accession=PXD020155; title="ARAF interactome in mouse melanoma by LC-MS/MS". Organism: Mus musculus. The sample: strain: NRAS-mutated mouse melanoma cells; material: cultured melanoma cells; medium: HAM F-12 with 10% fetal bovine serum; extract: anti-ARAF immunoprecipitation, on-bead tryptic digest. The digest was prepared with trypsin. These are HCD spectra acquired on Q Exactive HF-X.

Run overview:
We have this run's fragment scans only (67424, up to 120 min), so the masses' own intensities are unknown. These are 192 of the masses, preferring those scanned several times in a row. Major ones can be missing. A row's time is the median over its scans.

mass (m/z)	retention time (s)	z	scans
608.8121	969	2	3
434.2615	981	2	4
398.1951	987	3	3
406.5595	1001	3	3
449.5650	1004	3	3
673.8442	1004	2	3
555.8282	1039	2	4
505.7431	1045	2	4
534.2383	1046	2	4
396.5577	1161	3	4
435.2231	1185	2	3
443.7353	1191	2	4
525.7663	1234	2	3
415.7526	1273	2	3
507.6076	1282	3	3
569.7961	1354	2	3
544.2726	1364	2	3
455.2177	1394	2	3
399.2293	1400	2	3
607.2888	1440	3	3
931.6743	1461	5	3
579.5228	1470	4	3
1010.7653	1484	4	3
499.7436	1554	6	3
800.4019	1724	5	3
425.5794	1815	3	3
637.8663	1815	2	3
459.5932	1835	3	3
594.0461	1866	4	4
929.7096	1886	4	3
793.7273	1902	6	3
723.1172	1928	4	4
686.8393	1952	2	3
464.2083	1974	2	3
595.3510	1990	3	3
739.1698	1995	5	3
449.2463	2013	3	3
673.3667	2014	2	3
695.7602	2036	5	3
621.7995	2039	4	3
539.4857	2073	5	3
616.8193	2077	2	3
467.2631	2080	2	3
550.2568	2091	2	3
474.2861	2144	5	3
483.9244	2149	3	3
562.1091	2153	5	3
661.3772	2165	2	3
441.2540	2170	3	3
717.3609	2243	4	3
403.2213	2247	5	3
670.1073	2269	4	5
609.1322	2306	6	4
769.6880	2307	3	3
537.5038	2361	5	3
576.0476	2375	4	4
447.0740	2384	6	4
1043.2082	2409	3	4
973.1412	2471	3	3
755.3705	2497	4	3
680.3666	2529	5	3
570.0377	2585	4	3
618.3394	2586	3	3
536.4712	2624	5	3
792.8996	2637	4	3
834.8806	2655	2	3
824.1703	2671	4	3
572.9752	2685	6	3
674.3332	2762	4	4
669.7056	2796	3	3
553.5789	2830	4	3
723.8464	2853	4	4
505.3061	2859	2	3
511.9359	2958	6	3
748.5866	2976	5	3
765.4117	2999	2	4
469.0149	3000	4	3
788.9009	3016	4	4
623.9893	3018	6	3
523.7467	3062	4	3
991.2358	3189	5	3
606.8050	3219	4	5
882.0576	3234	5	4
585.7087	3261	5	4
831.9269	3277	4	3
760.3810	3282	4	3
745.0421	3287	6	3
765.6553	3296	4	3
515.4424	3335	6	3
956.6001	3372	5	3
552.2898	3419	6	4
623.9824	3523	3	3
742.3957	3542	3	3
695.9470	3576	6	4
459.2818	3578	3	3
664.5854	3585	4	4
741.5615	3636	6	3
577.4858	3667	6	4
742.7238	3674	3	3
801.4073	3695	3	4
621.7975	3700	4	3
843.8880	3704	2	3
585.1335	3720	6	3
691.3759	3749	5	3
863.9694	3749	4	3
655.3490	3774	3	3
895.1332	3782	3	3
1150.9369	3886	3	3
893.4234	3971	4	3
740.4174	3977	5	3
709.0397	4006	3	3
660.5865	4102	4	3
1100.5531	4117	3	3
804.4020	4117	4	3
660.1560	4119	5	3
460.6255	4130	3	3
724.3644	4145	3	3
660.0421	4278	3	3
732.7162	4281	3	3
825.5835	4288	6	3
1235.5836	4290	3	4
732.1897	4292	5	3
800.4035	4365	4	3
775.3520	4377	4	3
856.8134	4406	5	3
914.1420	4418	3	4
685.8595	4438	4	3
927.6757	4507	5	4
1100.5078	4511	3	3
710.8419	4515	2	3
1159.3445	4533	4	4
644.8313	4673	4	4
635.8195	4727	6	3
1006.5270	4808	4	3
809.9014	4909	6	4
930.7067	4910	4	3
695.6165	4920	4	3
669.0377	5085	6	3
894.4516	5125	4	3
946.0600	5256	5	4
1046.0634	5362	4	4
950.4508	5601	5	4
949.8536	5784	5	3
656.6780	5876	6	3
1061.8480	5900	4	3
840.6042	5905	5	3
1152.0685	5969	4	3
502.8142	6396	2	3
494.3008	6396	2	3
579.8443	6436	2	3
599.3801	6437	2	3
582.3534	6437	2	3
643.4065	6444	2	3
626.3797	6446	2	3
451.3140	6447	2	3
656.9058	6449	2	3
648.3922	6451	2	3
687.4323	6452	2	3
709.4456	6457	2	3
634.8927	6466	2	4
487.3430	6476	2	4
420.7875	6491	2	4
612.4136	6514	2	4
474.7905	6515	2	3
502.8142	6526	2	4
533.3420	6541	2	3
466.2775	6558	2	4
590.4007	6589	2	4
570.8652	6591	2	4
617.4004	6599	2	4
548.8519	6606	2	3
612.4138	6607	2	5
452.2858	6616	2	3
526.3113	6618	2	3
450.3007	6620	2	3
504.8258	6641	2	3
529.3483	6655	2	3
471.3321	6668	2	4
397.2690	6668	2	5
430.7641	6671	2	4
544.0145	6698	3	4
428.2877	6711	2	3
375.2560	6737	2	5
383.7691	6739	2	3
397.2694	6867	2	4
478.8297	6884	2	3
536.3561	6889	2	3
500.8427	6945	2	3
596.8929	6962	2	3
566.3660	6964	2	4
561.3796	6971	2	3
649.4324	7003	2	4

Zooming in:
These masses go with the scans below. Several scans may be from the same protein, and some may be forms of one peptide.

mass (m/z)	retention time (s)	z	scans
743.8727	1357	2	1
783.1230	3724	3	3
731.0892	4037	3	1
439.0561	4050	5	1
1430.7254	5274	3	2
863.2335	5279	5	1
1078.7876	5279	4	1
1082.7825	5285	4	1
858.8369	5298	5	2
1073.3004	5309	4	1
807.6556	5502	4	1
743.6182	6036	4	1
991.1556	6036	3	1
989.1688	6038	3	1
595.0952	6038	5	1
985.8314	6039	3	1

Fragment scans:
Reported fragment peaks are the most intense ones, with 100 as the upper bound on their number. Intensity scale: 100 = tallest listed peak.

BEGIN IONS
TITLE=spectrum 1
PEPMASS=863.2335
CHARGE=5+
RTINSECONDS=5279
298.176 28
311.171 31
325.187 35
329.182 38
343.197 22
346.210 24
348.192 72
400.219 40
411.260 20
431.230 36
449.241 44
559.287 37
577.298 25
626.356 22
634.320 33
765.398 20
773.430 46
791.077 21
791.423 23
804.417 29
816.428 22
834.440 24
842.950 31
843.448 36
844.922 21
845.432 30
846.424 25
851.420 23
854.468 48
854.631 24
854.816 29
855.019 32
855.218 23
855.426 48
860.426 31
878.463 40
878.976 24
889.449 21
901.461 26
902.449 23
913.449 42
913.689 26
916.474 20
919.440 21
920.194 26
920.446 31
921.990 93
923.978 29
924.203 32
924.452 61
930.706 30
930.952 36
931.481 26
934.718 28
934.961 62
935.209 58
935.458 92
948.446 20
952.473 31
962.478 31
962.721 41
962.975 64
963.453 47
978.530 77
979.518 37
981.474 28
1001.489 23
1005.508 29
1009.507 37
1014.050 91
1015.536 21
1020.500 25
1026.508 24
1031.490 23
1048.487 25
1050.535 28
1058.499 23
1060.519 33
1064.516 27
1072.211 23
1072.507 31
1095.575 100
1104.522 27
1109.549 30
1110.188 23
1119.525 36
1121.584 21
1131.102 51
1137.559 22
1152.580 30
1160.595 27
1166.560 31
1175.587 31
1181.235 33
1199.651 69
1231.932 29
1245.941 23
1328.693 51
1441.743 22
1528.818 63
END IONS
Marked peaks:
346.210 y3
804.417 y7
919.440 y8
1048.487 y9
1119.525 y10
816.428 y14^2
844.922 y15^2
901.461 y16^2
1009.507 y18^2
1245.941 y32^3
348.192 b3
449.241 b4
577.298 b5
773.430 b7
329.182 y3-NH3
431.230 b4-H2O
559.287 b5-H2O
Proposed sequence: SFLTQPVTLLDIYTHWQQTSELGQKQKAEDDETLQAK plus a sodium ion in place of a proton (+21.982 Da), site not determined - 40% or another sequence or form - 60%
Source protein: Treacle protein (Tcof1, O08784), if the peptide is right

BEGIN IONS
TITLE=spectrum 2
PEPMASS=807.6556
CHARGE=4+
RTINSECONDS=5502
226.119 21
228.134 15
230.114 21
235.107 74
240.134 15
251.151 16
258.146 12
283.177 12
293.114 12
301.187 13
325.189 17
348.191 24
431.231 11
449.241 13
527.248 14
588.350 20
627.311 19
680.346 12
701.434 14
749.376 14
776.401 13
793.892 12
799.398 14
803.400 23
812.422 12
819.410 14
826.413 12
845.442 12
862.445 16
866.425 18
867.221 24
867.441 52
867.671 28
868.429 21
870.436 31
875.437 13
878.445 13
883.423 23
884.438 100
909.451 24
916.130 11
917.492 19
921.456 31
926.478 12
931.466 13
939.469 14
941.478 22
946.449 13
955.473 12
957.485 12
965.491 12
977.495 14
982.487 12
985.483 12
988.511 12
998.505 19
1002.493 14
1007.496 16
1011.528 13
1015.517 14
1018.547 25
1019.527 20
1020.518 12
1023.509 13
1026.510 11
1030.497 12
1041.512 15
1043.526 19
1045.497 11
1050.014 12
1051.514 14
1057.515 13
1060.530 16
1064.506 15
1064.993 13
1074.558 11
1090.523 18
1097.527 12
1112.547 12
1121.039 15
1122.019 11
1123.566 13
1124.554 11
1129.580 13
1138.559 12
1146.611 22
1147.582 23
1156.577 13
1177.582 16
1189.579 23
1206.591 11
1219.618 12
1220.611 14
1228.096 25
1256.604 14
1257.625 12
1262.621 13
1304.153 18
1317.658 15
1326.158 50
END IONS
Marked peaks:
588.350 y5
701.434 y6
917.492 y8
1018.547 y9
1146.611 y10
799.398 y13^2
931.466 y15^2
1064.506 y17^2
1121.039 y18^2
1177.582 y19^2
1228.096 y20^2
1326.158 y22^2
998.505 y25^3
235.107 b2
348.191 b3
449.241 b4
884.438 b15^2
1041.512 b17^2
258.146 y2-NH3
1129.580 y10-NH3
1257.625 y11-NH3
1317.658 y22-NH3^2
431.231 b4-H2O
875.437 b15-H2O^2
803.400 prec-NH3^4
325.189 internal QPV
Proposed sequence: SFLTQPVTLLDIYTHWQQTSELGQKQK with a calcium ion in place of two protons (+37.947 Da); the site is not settled - 90%
Source protein: Treacle protein (Tcof1, O08784)

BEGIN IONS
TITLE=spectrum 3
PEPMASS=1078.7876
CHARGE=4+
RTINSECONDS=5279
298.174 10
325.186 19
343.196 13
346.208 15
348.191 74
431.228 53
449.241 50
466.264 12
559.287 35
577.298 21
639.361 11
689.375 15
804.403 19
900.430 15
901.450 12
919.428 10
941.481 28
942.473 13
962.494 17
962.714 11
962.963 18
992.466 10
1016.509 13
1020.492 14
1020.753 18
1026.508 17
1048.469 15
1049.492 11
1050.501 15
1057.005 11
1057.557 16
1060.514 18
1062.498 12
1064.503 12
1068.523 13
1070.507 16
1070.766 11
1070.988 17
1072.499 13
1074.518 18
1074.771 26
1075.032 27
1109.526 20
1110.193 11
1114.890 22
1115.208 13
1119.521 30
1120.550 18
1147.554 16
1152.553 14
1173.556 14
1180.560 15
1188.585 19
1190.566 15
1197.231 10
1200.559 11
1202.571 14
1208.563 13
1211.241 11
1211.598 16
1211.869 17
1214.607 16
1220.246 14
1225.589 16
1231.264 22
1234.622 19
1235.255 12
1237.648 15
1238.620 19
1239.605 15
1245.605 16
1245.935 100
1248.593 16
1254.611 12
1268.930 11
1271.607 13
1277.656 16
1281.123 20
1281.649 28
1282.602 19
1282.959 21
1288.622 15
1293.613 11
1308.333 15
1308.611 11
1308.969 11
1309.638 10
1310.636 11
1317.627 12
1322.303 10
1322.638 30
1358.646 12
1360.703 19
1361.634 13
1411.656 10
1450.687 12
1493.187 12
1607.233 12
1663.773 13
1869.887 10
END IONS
Marked peaks:
346.208 y3
689.375 y6
804.403 y7
919.428 y8
1048.469 y9
1119.521 y10
901.450 y16^2
1281.123 y22^2
1180.560 y30^3
1245.935 y32^3
1288.622 y33^3
1322.303 y34^3
348.191 b3
449.241 b4
577.298 b5
1237.648 b11
1208.563 b31^3
1358.646 y12-NH3
431.228 b4-H2O
559.287 b5-H2O
1074.518 prec-NH3^4
298.174 internal PVT
325.186 internal QPV
343.196 internal LTQ
1074.771 prec-NH3^4 13C
1322.638 y34^3 13C
Proposed sequence: SFLTQPVTLLDIYTHWQQTSELGQKQKAEDDETLQAK and a sodium ion in place of a proton (+21.982 Da), position not fixed by the fragments - 40% or another sequence or form - 60%
Source protein: Treacle protein (Tcof1, O08784), if the peptide is right

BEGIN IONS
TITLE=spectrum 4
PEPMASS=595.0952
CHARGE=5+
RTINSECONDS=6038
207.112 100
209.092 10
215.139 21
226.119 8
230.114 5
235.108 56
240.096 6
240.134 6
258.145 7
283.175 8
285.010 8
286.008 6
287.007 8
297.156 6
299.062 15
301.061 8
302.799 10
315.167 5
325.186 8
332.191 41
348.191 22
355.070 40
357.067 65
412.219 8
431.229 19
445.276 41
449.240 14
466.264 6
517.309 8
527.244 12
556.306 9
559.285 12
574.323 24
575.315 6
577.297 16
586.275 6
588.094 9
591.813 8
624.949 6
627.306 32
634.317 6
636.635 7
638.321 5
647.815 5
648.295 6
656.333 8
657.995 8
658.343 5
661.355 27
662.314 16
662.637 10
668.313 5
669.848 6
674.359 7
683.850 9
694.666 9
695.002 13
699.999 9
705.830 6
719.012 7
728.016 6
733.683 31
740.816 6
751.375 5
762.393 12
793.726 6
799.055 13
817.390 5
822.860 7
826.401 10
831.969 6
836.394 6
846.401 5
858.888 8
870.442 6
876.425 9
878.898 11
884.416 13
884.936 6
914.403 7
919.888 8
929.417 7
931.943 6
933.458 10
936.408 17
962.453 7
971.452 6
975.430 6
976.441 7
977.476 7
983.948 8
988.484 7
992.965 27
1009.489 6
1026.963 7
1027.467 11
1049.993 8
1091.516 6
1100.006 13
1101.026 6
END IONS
Marked peaks: no assignments
Proposed sequence: none found

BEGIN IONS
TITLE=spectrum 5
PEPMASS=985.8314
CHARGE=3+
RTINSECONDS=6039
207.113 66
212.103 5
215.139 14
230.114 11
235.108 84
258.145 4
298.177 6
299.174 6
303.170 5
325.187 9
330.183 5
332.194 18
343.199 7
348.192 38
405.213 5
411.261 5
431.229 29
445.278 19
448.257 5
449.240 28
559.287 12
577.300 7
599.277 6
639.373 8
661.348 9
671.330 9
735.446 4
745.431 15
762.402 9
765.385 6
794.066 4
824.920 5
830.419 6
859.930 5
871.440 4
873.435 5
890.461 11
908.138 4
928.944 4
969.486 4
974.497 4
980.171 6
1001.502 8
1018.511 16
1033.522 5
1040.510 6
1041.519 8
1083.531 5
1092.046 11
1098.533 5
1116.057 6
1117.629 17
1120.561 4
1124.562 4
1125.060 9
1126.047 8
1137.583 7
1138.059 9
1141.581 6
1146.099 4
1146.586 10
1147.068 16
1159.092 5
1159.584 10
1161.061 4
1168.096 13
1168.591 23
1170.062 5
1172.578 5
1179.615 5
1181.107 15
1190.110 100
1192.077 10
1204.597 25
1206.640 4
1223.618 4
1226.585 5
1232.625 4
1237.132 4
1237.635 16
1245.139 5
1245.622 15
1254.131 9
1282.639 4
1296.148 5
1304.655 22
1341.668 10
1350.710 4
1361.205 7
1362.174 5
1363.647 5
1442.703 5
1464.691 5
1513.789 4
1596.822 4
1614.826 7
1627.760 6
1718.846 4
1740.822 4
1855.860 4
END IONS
Relative to scan 2, this peptide measures about 272.12 Da lighter. Recurring here: that scan's b2, b3 and b4. Moved by the same mass, divided by the ion's charge: that scan's y19^2 to 1041.519 (y17^2 here), y20^2 to 1092.046 (y18^2 here), y22^2 to 1190.110 (y20^2 here).
Marked peaks:
332.194 y3
445.278 y4
661.348 y6
762.402 y7
890.461 y8
1018.511 y9
1204.597 y10
1341.668 y11
671.330 y11^2
1442.703 y12
1718.846 y14
859.930 y14^2
1855.860 y15
1041.519 y17^2
1092.046 y18^2
1141.581 y19^2
1190.110 y20^2
1254.131 y21^2
1304.655 y22^2
1361.205 y23^2
235.108 b2
348.192 b3
449.240 b4
577.300 b5
1237.635 b11
1350.710 b12
1513.789 b13
1614.826 b14
969.486 b16^2
1033.522 b17^2
258.145 y2-NH3
873.435 y8-NH3
1001.502 y9-NH3
1083.531 y18-NH3^2
1181.107 y20-H2O^2
1245.139 y21-H2O^2
1245.622 y21-NH3^2
1296.148 y22-NH3^2
330.183 b3-H2O
431.229 b4-H2O
559.287 b5-H2O
1596.822 b14-H2O
207.113 a2
980.171 prec-NH3^3
212.103 internal TQ-H2O
215.139 internal LT
230.114 internal TQ
298.177 internal PVT
299.174 internal LGQ
325.187 internal QPV
343.199 internal LTQ
411.261 internal PVTL
Proposed sequence: SFLTQPVTLLDIYTHWQQTSELGQK, carrying a sodium ion in place of a proton (+21.982 Da) at an undetermined site - 90%
Source protein: Treacle protein (Tcof1, O08784)

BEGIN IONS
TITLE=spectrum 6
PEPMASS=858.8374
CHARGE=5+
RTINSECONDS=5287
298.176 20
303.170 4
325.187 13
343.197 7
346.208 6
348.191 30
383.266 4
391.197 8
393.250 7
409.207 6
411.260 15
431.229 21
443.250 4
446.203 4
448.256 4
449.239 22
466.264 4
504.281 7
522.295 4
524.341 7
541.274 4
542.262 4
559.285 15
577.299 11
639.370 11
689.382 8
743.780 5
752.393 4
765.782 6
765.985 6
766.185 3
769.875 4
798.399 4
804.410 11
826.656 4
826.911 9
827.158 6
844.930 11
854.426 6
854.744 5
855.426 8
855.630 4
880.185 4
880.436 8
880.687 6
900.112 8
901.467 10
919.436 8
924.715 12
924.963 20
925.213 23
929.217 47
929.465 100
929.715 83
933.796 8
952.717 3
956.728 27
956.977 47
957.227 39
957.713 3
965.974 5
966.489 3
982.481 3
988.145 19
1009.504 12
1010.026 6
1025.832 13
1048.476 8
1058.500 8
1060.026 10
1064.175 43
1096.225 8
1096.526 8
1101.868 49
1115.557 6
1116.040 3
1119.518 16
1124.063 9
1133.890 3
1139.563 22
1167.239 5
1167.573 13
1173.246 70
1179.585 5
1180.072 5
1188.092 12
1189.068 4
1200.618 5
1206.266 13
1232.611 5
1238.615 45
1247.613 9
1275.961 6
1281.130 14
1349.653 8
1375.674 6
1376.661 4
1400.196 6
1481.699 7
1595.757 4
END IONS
Compared with scan 2, this peptide measures about 1062.56 Da heavier. The peaks in common include that scan's b3 and b4. Shifted by that mass, divided by the ion's charge: scan 2's y17^2 to 1595.757 (y27^2 here).
Marked peaks:
346.208 y3
689.382 y6
804.410 y7
919.436 y8
1048.476 y9
1119.518 y10
1247.613 y11
1375.674 y12
752.393 y13^2
844.930 y15^2
901.467 y16^2
965.974 y17^2
1009.504 y18^2
1060.026 y19^2
1124.063 y20^2
1188.092 y21^2
1281.130 y22^2
854.426 y22^3
1349.653 y23^2
900.112 y23^3
1400.196 y24^2
933.796 y24^3
1481.699 y25^2
988.145 y25^3
1025.832 y26^3
1595.757 y27^2
1064.175 y27^3
1101.868 y28^3
1139.563 y29^3
1173.246 y30^3
1206.266 y31^3
1238.615 y32^3
348.191 b3
449.239 b4
577.299 b5
956.977 y17-H2O^2
1115.557 y20-NH3^2
1179.585 y21-NH3^2
431.229 b4-H2O
559.285 b5-H2O
855.426 prec-NH3^5
298.176 internal PVT
325.187 internal QPV
343.197 internal LTQ
411.260 internal PVTL
443.250 internal TLLD
524.341 internal PVTLL
639.370 internal PVTLLD
855.630 prec-NH3^5 13C
Proposed sequence: SFLTQPVTLLDIYTHWQQTSELGQKQKAEDDETLQAK - 99%
Source protein: Treacle protein (Tcof1, O08784)

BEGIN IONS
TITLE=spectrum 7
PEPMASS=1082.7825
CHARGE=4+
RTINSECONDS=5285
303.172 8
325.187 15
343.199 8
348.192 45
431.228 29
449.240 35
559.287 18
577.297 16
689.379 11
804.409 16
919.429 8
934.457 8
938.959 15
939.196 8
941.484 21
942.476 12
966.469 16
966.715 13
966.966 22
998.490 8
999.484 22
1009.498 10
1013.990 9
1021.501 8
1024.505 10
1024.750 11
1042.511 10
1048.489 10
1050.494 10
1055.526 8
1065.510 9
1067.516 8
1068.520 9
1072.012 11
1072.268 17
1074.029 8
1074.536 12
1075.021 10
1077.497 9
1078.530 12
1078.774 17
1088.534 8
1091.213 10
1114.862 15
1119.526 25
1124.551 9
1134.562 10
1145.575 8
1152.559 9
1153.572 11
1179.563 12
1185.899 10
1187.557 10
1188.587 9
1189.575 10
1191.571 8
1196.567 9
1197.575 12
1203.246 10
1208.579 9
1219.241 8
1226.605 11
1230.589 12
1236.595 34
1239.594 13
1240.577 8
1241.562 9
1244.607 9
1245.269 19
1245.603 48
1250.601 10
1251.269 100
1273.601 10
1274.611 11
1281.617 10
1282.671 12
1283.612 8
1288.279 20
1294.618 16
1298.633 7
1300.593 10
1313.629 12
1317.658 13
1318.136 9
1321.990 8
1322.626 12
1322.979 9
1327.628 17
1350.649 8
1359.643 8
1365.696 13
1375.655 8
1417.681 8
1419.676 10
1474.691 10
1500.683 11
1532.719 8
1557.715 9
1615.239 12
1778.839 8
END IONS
Marked peaks:
689.379 y6
804.409 y7
919.429 y8
1048.489 y9
1119.526 y10
1375.655 y12
1500.683 y25^2
1185.899 y30^3
1251.269 y32^3
1327.628 y34^3
348.192 b3
449.240 b4
577.297 b5
1230.589 y11-NH3
1359.643 y23-H2O^2
431.228 b4-H2O
559.287 b5-H2O
1532.719 b26-NH3^2
1078.530 prec-NH3^4
325.187 internal QPV
343.199 internal LTQ
1078.774 prec-NH3^4 13C
Proposed sequence: SFLTQPVTLLDIYTHWQQTSELGQKQKAEDDETLQAK and a calcium ion in place of two protons (+37.947 Da), position not fixed by the fragments - 40% or another sequence or form - 60%
Source protein: Treacle protein (Tcof1, O08784), if the peptide is right

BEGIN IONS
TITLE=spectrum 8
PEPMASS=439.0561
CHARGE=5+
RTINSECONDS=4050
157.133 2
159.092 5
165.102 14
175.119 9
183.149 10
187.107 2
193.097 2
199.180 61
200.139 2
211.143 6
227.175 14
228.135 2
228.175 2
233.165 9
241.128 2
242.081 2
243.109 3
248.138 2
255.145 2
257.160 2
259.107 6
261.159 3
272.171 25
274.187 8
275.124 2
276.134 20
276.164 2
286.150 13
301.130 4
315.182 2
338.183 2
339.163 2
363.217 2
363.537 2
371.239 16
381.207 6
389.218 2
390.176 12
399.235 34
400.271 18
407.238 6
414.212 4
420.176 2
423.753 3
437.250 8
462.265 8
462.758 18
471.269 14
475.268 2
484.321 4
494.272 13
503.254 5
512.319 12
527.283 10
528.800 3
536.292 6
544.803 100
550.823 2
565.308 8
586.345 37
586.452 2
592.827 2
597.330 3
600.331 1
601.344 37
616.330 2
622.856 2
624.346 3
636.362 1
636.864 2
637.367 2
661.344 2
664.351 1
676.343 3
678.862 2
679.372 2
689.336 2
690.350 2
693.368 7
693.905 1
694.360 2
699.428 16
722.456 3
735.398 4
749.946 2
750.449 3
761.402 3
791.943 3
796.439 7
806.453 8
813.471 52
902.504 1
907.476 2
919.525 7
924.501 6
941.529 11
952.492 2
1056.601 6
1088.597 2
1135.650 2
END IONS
Marked peaks:
175.119 y1
274.187 y2
437.250 y3
494.272 y4
565.308 y5
693.368 y6
806.453 y7
1056.601 y9
528.800 y9^2
597.330 y10^2
678.862 y11^2
735.398 y12^2
791.943 y13^2
286.150 b2
399.235 b3
512.319 b4
722.456 b6
1135.650 b9
636.864 b10^2
749.946 b12^2
257.160 y2-NH3
676.343 y6-NH3
902.504 y8-NH3
371.239 a3
484.321 a4
414.212 internal IYH
624.346 internal PLIYH
637.367 b10^2 13C
750.449 b12^2 13C
Proposed sequence: RELLPLIYHHLLQAGYVR - 99%
Source protein: Treacle protein (Tcof1, O08784)
Further peaks fit a co-eluting peptide: LLFQNLWKPR, charge 3, m/z 438.93; its peaks: b2 227.175, y2 272.171, y4 586.345, y5 699.428, y6 813.471, y7 941.529, y8 1088.597

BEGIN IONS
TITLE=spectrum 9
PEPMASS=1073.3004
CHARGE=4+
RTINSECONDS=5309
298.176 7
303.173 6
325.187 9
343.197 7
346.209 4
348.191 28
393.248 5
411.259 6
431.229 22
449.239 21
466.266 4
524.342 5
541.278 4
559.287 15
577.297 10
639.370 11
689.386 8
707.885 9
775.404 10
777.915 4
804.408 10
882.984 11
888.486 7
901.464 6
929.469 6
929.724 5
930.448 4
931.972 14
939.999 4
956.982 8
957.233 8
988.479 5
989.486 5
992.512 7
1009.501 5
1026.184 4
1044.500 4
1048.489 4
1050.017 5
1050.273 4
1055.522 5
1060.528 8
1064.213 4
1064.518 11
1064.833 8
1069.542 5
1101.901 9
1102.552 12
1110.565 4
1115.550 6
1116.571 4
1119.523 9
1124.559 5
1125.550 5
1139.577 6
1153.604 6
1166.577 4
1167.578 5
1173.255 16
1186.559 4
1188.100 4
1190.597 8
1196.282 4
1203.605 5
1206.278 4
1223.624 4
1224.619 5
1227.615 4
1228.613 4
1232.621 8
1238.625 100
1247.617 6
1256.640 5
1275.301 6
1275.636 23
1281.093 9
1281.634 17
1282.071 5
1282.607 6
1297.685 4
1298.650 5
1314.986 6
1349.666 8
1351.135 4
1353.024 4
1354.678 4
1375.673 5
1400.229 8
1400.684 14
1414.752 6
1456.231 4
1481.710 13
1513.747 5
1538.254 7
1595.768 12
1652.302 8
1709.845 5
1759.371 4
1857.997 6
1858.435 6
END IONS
The same neutral mass as scan 6, at another charge and at about the same time. Shared peaks include that scan's y21^2, y23^2, y25^2, y27^2, y29^3, y30^3, y31^3 and y32^3.
Marked peaks:
346.209 y3
689.386 y6
804.408 y7
1048.489 y9
1119.523 y10
1247.617 y11
1375.673 y12
901.464 y16^2
1009.501 y18^2
1188.100 y21^2
1349.666 y23^2
1481.710 y25^2
1538.254 y26^2
1595.768 y27^2
1652.302 y28^2
1139.577 y29^3
1759.371 y30^2
1173.255 y30^3
1206.278 y31^3
1238.625 y32^3
1314.986 y34^3
348.191 b3
449.239 b4
577.297 b5
1124.559 b29^3
956.982 y17-H2O^2
1115.550 y20-NH3^2
431.229 b4-H2O
559.287 b5-H2O
1513.747 b26-NH3^2
298.176 internal PVT
325.187 internal QPV
343.197 internal LTQ
411.259 internal PVTL
524.342 internal PVTLL
639.370 internal PVTLLD
Proposed sequence: SFLTQPVTLLDIYTHWQQTSELGQKQKAEDDETLQAK - 90%
Source protein: Treacle protein (Tcof1, O08784)

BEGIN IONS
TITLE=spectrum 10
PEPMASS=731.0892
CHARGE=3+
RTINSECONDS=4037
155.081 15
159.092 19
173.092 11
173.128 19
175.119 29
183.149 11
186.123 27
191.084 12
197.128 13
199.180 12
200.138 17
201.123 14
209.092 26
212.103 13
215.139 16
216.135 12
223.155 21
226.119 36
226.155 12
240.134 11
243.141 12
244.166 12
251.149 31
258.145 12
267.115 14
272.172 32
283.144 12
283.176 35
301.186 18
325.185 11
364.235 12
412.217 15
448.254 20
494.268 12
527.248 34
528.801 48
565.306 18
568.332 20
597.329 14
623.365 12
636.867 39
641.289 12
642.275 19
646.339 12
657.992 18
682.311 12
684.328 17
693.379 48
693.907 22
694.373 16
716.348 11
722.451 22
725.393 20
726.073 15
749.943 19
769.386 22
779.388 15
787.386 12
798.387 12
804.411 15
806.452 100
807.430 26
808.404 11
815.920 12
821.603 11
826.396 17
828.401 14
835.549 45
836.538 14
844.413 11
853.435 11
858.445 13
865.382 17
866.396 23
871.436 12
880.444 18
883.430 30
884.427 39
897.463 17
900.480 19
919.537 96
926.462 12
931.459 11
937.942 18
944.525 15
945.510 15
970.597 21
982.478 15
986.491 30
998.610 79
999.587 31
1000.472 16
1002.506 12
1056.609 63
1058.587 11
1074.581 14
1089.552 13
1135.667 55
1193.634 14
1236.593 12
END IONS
The same neutral mass as scan 8, in a different charge state and at about the same time. The peaks in common include that scan's y1, y4, y5, y6, y7, y9, y9^2 and y10^2.
Marked peaks:
175.119 y1
494.268 y4
565.306 y5
693.379 y6
806.452 y7
919.537 y8
1056.609 y9
528.801 y9^2
1193.634 y10
597.329 y10^2
722.451 b6
835.549 b7
998.610 b8
1135.667 b9
568.332 b9^2
636.867 b10^2
749.943 b12^2
364.235 internal HLL
Proposed sequence: RELLPLIYHHLLQAGYVR - 99%
Source protein: Treacle protein (Tcof1, O08784)

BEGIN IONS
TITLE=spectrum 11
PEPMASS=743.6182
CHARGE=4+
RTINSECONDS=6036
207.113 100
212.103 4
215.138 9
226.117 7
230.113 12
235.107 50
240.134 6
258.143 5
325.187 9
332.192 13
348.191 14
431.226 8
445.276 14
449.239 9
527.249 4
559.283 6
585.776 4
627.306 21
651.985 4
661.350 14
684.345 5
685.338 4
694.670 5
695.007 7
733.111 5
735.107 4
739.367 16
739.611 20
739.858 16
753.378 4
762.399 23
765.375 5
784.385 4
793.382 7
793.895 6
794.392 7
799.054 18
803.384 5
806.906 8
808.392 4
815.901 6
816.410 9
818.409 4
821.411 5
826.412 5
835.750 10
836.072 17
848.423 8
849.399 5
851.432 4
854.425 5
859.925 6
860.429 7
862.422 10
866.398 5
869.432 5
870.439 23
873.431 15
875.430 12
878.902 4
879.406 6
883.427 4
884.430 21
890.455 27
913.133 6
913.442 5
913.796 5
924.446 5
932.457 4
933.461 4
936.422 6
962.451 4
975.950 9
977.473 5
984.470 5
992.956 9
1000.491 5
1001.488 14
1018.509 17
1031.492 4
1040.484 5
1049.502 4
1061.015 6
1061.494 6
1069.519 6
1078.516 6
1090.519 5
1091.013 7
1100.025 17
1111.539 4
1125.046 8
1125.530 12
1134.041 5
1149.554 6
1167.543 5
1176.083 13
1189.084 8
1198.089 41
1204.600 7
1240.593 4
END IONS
Against scan 2, this peptide measures about 256.15 Da lighter. Recurring here: scan 2's b2, b3, b4 and b15^2. Moved by the same mass: scan 2's y5 to 332.192 (y3 here), y6 to 445.276 (y4 here), y8 to 661.350 (y6 here), y9 to 762.399 (y7 here), y10 to 890.455 (y8 here).
Marked peaks:
332.192 y3
445.276 y4
661.350 y6
762.399 y7
890.455 y8
1018.509 y9
1204.600 y10
803.384 y13^2
859.925 y14^2
936.422 y15^2
992.956 y16^2
1049.502 y17^2
1100.025 y18^2
1149.554 y19^2
1198.089 y20^2
799.054 y20^3
875.430 y22^3
235.107 b2
348.191 b3
449.239 b4
884.430 b15^2
977.473 b16^2
258.143 y2-NH3
873.431 y8-NH3
1001.488 y9-NH3
1040.484 y17-H2O^2
1091.013 y18-H2O^2
1189.084 y20-H2O^2
431.226 b4-H2O
559.283 b5-H2O
207.113 a2
739.367 prec-NH3^4
212.103 internal TQ-H2O
215.138 internal LT
226.117 internal QP
230.113 internal TQ
325.187 internal QPV
860.429 y14^2 13C
Proposed sequence: SFLTQPVTLLDIYTHWQQTSELGQK with a calcium ion in place of two protons (+37.947 Da); the site is not settled - 90%
Source protein: Treacle protein (Tcof1, O08784)

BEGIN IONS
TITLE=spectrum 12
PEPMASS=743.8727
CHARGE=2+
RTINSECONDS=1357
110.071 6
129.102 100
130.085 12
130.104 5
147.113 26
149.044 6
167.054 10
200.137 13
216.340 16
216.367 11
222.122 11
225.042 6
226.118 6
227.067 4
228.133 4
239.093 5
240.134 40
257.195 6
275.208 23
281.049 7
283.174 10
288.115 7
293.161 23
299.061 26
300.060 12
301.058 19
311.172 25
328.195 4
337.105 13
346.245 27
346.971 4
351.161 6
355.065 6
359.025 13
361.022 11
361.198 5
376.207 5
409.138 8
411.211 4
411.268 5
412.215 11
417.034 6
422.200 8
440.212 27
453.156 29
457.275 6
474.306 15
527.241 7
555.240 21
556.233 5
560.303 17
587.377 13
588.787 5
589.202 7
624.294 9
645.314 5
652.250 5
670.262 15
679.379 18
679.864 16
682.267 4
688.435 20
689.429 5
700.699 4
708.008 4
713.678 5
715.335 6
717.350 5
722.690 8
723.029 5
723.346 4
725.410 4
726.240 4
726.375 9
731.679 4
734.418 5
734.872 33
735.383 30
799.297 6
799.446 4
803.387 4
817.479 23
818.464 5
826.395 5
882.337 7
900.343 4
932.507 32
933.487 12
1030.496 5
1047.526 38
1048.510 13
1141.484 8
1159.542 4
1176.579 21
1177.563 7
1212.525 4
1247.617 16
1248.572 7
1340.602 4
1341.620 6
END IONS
Marked peaks:
147.113 y1
275.208 y2
346.245 y3
474.306 y4
587.377 y5
688.435 y6
817.479 y7
932.507 y8
1047.526 y9
1176.579 y10
588.787 y10^2
1247.617 y11
240.134 b2
311.172 b3
440.212 b4
555.240 b5
670.262 b6
799.297 b7
900.343 b8
1141.484 b10
1212.525 b11
129.102 y1-H2O
130.085 y1-NH3
257.195 y2-H2O
457.275 y4-NH3
1030.496 y9-NH3
1159.542 y10-NH3
222.122 b2-H2O
293.161 b3-H2O
422.200 b4-H2O
652.250 b6-H2O
882.337 b8-H2O
283.174 a3
412.215 a4
527.241 a5
734.872 prec-H2O^2
200.137 internal KA
328.195 internal QAK
130.104 y1-H2O 13C
Proposed sequence: (-17.03)-QKAEDDETLQAKK - 99%
Source protein: Treacle protein (Tcof1, O08784)

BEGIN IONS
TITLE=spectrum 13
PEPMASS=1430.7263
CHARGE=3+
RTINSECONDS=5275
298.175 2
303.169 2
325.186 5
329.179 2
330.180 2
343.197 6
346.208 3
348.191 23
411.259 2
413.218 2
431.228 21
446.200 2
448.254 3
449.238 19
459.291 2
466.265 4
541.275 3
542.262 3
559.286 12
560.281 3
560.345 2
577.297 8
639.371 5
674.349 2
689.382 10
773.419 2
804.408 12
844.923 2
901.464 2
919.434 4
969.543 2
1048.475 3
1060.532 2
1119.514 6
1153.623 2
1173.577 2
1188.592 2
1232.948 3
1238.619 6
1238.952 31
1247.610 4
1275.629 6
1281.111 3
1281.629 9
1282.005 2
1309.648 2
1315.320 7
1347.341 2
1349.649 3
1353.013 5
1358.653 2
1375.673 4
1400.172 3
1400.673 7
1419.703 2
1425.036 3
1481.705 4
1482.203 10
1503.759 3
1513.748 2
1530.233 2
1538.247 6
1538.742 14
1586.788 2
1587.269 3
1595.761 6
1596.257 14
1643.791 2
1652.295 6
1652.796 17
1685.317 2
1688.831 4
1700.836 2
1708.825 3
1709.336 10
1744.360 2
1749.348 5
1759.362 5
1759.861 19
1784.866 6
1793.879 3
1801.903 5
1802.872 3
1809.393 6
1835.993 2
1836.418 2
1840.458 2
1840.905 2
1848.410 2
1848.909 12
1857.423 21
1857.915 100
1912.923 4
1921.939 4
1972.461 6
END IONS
The same neutral mass as scan 6, in a different charge state and at about the same time. Recurring here: scan 6's y12, y15^2, y16^2, y22^2, y23^2, y24^2, y25^2 and y27^2.
Marked peaks:
346.208 y3
459.291 y4
689.382 y6
804.408 y7
919.434 y8
1048.475 y9
1119.514 y10
1247.610 y11
1375.673 y12
1503.759 y13
1688.831 y15
844.923 y15^2
901.464 y16^2
1281.111 y22^2
1349.649 y23^2
1400.172 y24^2
1481.705 y25^2
1538.247 y26^2
1595.761 y27^2
1652.295 y28^2
1759.362 y30^2
1857.423 y32^2
348.191 b3
449.238 b4
577.297 b5
674.349 b6
773.419 b7
329.179 y3-NH3
1643.791 y28-NH3^2
1848.410 y32-H2O^2
1848.909 y32-NH3^2
330.180 b3-H2O
431.228 b4-H2O
559.286 b5-H2O
969.543 b9-H2O
1513.748 b26-NH3^2
1425.036 prec-NH3^3
298.175 internal PVT
325.186 internal QPV
343.197 internal LTQ
411.259 internal PVTL
639.371 internal PVTLLD
1400.673 y24^2 13C
1482.203 y25^2 13C
1538.742 y26^2 13C
1596.257 y27^2 13C
1652.796 y28^2 13C
1759.861 y30^2 13C
Proposed sequence: SFLTQPVTLLDIYTHWQQTSELGQKQKAEDDETLQAK - 99%
Source protein: Treacle protein (Tcof1, O08784)

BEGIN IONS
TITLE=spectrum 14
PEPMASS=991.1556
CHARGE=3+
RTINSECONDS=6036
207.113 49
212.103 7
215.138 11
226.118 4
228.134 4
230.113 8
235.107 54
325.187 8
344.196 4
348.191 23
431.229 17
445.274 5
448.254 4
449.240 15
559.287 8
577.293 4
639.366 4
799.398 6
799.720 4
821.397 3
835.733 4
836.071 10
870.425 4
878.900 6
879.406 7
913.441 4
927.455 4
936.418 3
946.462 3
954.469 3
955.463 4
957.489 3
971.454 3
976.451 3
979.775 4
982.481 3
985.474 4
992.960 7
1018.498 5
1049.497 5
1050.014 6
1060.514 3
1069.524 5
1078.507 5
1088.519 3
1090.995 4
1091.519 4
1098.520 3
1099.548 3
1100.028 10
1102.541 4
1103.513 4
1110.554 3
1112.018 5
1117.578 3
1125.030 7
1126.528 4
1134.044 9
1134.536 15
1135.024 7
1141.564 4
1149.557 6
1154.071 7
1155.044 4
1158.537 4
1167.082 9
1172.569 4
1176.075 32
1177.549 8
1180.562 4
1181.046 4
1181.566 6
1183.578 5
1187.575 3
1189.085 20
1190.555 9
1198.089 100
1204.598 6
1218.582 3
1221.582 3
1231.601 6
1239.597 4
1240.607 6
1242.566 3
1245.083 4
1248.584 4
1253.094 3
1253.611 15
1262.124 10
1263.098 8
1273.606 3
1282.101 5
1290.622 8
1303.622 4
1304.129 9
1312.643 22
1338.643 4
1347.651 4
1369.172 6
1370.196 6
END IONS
Same neutral mass as scan 11, at another charge and at about the same time. The peaks in common include scan 11's y9, y10, y15^2, y16^2, y17^2, y18^2, y19^2 and y20^2.
Marked peaks:
445.274 y4
1018.498 y9
1204.598 y10
936.418 y15^2
992.960 y16^2
1049.497 y17^2
1100.028 y18^2
1149.557 y19^2
1198.089 y20^2
1262.124 y21^2
1312.643 y22^2
1369.172 y23^2
235.107 b2
348.191 b3
449.240 b4
577.293 b5
1253.611 b11
1187.575 y10-NH3
1091.519 y18-NH3^2
1189.085 y20-H2O^2
1253.094 y21-H2O^2
1303.622 y22-H2O^2
1304.129 y22-NH3^2
431.229 b4-H2O
559.287 b5-H2O
1190.555 b20-H2O^2
207.113 a2
985.474 prec-NH3^3
212.103 internal TQ-H2O
215.138 internal LT
226.118 internal QP
230.113 internal TQ
325.187 internal QPV
Proposed sequence: SFLTQPVTLLDIYTHWQQTSELGQK with a calcium ion in place of two protons (+37.947 Da); the site is not settled - 90%
Source protein: Treacle protein (Tcof1, O08784)

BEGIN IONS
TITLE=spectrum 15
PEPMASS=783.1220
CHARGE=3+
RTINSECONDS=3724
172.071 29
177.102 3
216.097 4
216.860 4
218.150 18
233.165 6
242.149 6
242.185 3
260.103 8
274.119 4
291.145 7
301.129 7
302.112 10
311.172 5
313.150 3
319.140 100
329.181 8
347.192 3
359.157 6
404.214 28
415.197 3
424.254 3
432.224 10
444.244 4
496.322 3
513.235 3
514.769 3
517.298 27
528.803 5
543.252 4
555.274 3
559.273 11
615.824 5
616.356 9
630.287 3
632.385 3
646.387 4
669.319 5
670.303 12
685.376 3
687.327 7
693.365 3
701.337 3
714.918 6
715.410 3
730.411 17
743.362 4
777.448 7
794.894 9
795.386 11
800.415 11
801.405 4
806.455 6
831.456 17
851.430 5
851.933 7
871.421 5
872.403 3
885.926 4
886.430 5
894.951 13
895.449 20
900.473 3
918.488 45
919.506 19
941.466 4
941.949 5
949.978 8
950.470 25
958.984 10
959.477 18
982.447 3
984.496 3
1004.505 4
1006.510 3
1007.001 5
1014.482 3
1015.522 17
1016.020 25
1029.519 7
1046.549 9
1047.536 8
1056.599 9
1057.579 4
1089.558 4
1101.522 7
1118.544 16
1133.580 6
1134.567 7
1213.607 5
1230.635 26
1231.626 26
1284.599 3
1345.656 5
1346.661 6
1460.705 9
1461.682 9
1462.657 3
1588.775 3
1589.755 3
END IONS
Relative to scan 10, this peptide measures about 156.10 Da heavier. The peaks in common include scan 10's y6, y7, y9 and y9^2. Shifted by that mass, divided by the ion's charge: that scan's b9^2 to 646.387 (b10^2 here), b10^2 to 714.918 (b11^2 here).
Marked peaks:
693.365 y6
347.192 y6^2
806.455 y7
1056.599 y9
528.803 y9^2
496.322 b8^2
646.387 b10^2
714.918 b11^2
777.448 prec-NH3^3
Proposed sequence: RRELLPLIYHHLLQAGYVR - 90%
Source protein: Treacle protein (Tcof1, O08784)

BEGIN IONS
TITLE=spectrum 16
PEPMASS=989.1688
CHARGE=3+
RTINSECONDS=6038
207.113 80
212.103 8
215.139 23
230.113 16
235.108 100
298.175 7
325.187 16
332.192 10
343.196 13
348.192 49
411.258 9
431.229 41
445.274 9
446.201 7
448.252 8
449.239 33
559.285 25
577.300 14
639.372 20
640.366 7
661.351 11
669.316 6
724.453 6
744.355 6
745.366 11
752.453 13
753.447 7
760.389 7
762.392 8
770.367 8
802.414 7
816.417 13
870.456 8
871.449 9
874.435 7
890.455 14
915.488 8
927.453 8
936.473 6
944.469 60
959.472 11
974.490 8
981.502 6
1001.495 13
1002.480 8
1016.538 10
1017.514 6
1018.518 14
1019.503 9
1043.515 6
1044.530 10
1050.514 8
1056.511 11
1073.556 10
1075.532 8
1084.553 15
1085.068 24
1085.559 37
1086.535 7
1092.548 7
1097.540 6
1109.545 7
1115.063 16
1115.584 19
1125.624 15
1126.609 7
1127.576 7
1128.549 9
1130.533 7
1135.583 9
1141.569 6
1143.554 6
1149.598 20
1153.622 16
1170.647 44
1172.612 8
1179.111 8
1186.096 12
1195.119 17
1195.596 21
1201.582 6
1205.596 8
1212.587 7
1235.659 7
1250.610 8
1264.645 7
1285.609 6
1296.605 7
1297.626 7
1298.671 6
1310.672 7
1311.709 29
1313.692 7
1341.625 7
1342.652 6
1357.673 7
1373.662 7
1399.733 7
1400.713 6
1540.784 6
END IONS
Marked peaks:
332.192 y3
445.274 y4
661.351 y6
762.392 y7
890.455 y8
1018.518 y9
1373.662 y11
1195.119 y20^2
235.108 b2
348.192 b3
449.239 b4
577.300 b5
974.490 b16^2
745.366 y7-NH3
1001.495 y9-NH3
1186.096 y20-H2O^2
1250.610 y21-NH3^2
1357.673 y23-NH3^2
431.229 b4-H2O
559.285 b5-H2O
1311.709 b12-NH3
207.113 a2
298.175 internal PVT
325.187 internal QPV
343.196 internal LTQ
411.258 internal PVTL
639.372 internal PVTLLD
Proposed sequence: SFLTQPVTLLDIYTHW(+31.99)QQTSELGQK - 35% or another sequence or form - 65%
Source protein: Treacle protein (Tcof1, O08784), if the peptide is right

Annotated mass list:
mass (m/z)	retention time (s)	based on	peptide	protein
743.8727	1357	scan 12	(-17.03)-QKAEDDETLQAKK	Tcof1
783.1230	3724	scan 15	RRELLPLIYHHLLQAGYVR	Tcof1
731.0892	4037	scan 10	RELLPLIYHHLLQAGYVR	Tcof1
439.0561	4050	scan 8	RELLPLIYHHLLQAGYVR	Tcof1
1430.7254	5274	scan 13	SFLTQPVTLLDIYTHWQQTSELGQKQKAEDDETLQAK	Tcof1
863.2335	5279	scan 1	SFLTQPVTLLDIYTHWQQTSELGQKQKAEDDETLQAK, carrying a sodium ion in place of a proton (+21.982 Da) at an undetermined site (only a guess)	Tcof1, if the peptide is right
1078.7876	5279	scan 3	SFLTQPVTLLDIYTHWQQTSELGQKQKAEDDETLQAK, carrying a sodium ion in place of a proton (+21.982 Da) at an undetermined site (only a guess)	Tcof1, if the peptide is right
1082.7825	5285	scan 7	SFLTQPVTLLDIYTHWQQTSELGQKQKAEDDETLQAK and a calcium ion in place of two protons (+37.947 Da), position not fixed by the fragments (only a guess)	Tcof1, if the peptide is right
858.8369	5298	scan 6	SFLTQPVTLLDIYTHWQQTSELGQKQKAEDDETLQAK	Tcof1
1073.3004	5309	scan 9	SFLTQPVTLLDIYTHWQQTSELGQKQKAEDDETLQAK	Tcof1
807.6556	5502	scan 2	SFLTQPVTLLDIYTHWQQTSELGQKQK plus a calcium ion in place of two protons (+37.947 Da), site not determined	Tcof1
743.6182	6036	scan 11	SFLTQPVTLLDIYTHWQQTSELGQK plus a calcium ion in place of two protons (+37.947 Da), site not determined	Tcof1
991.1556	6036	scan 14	SFLTQPVTLLDIYTHWQQTSELGQK, carrying a calcium ion in place of two protons (+37.947 Da) at an undetermined site	Tcof1
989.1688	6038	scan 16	SFLTQPVTLLDIYTHW(+31.99)QQTSELGQK (only a guess)	Tcof1, if the peptide is right
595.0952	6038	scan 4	unknown	-
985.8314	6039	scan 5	SFLTQPVTLLDIYTHWQQTSELGQK with a sodium ion in place of a proton (+21.982 Da); the site is not settled	Tcof1

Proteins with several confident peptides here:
- Scans 2, 5, 6, 8, 9, 10, 11, 12, 13, 14 and 15: 6 peptides of Treacle protein (Tcof1, O08784). These scans cover residues 7-25 and 38-75 of its 1320 residues. Scans 1, 3, 7 and 16 may belong here too.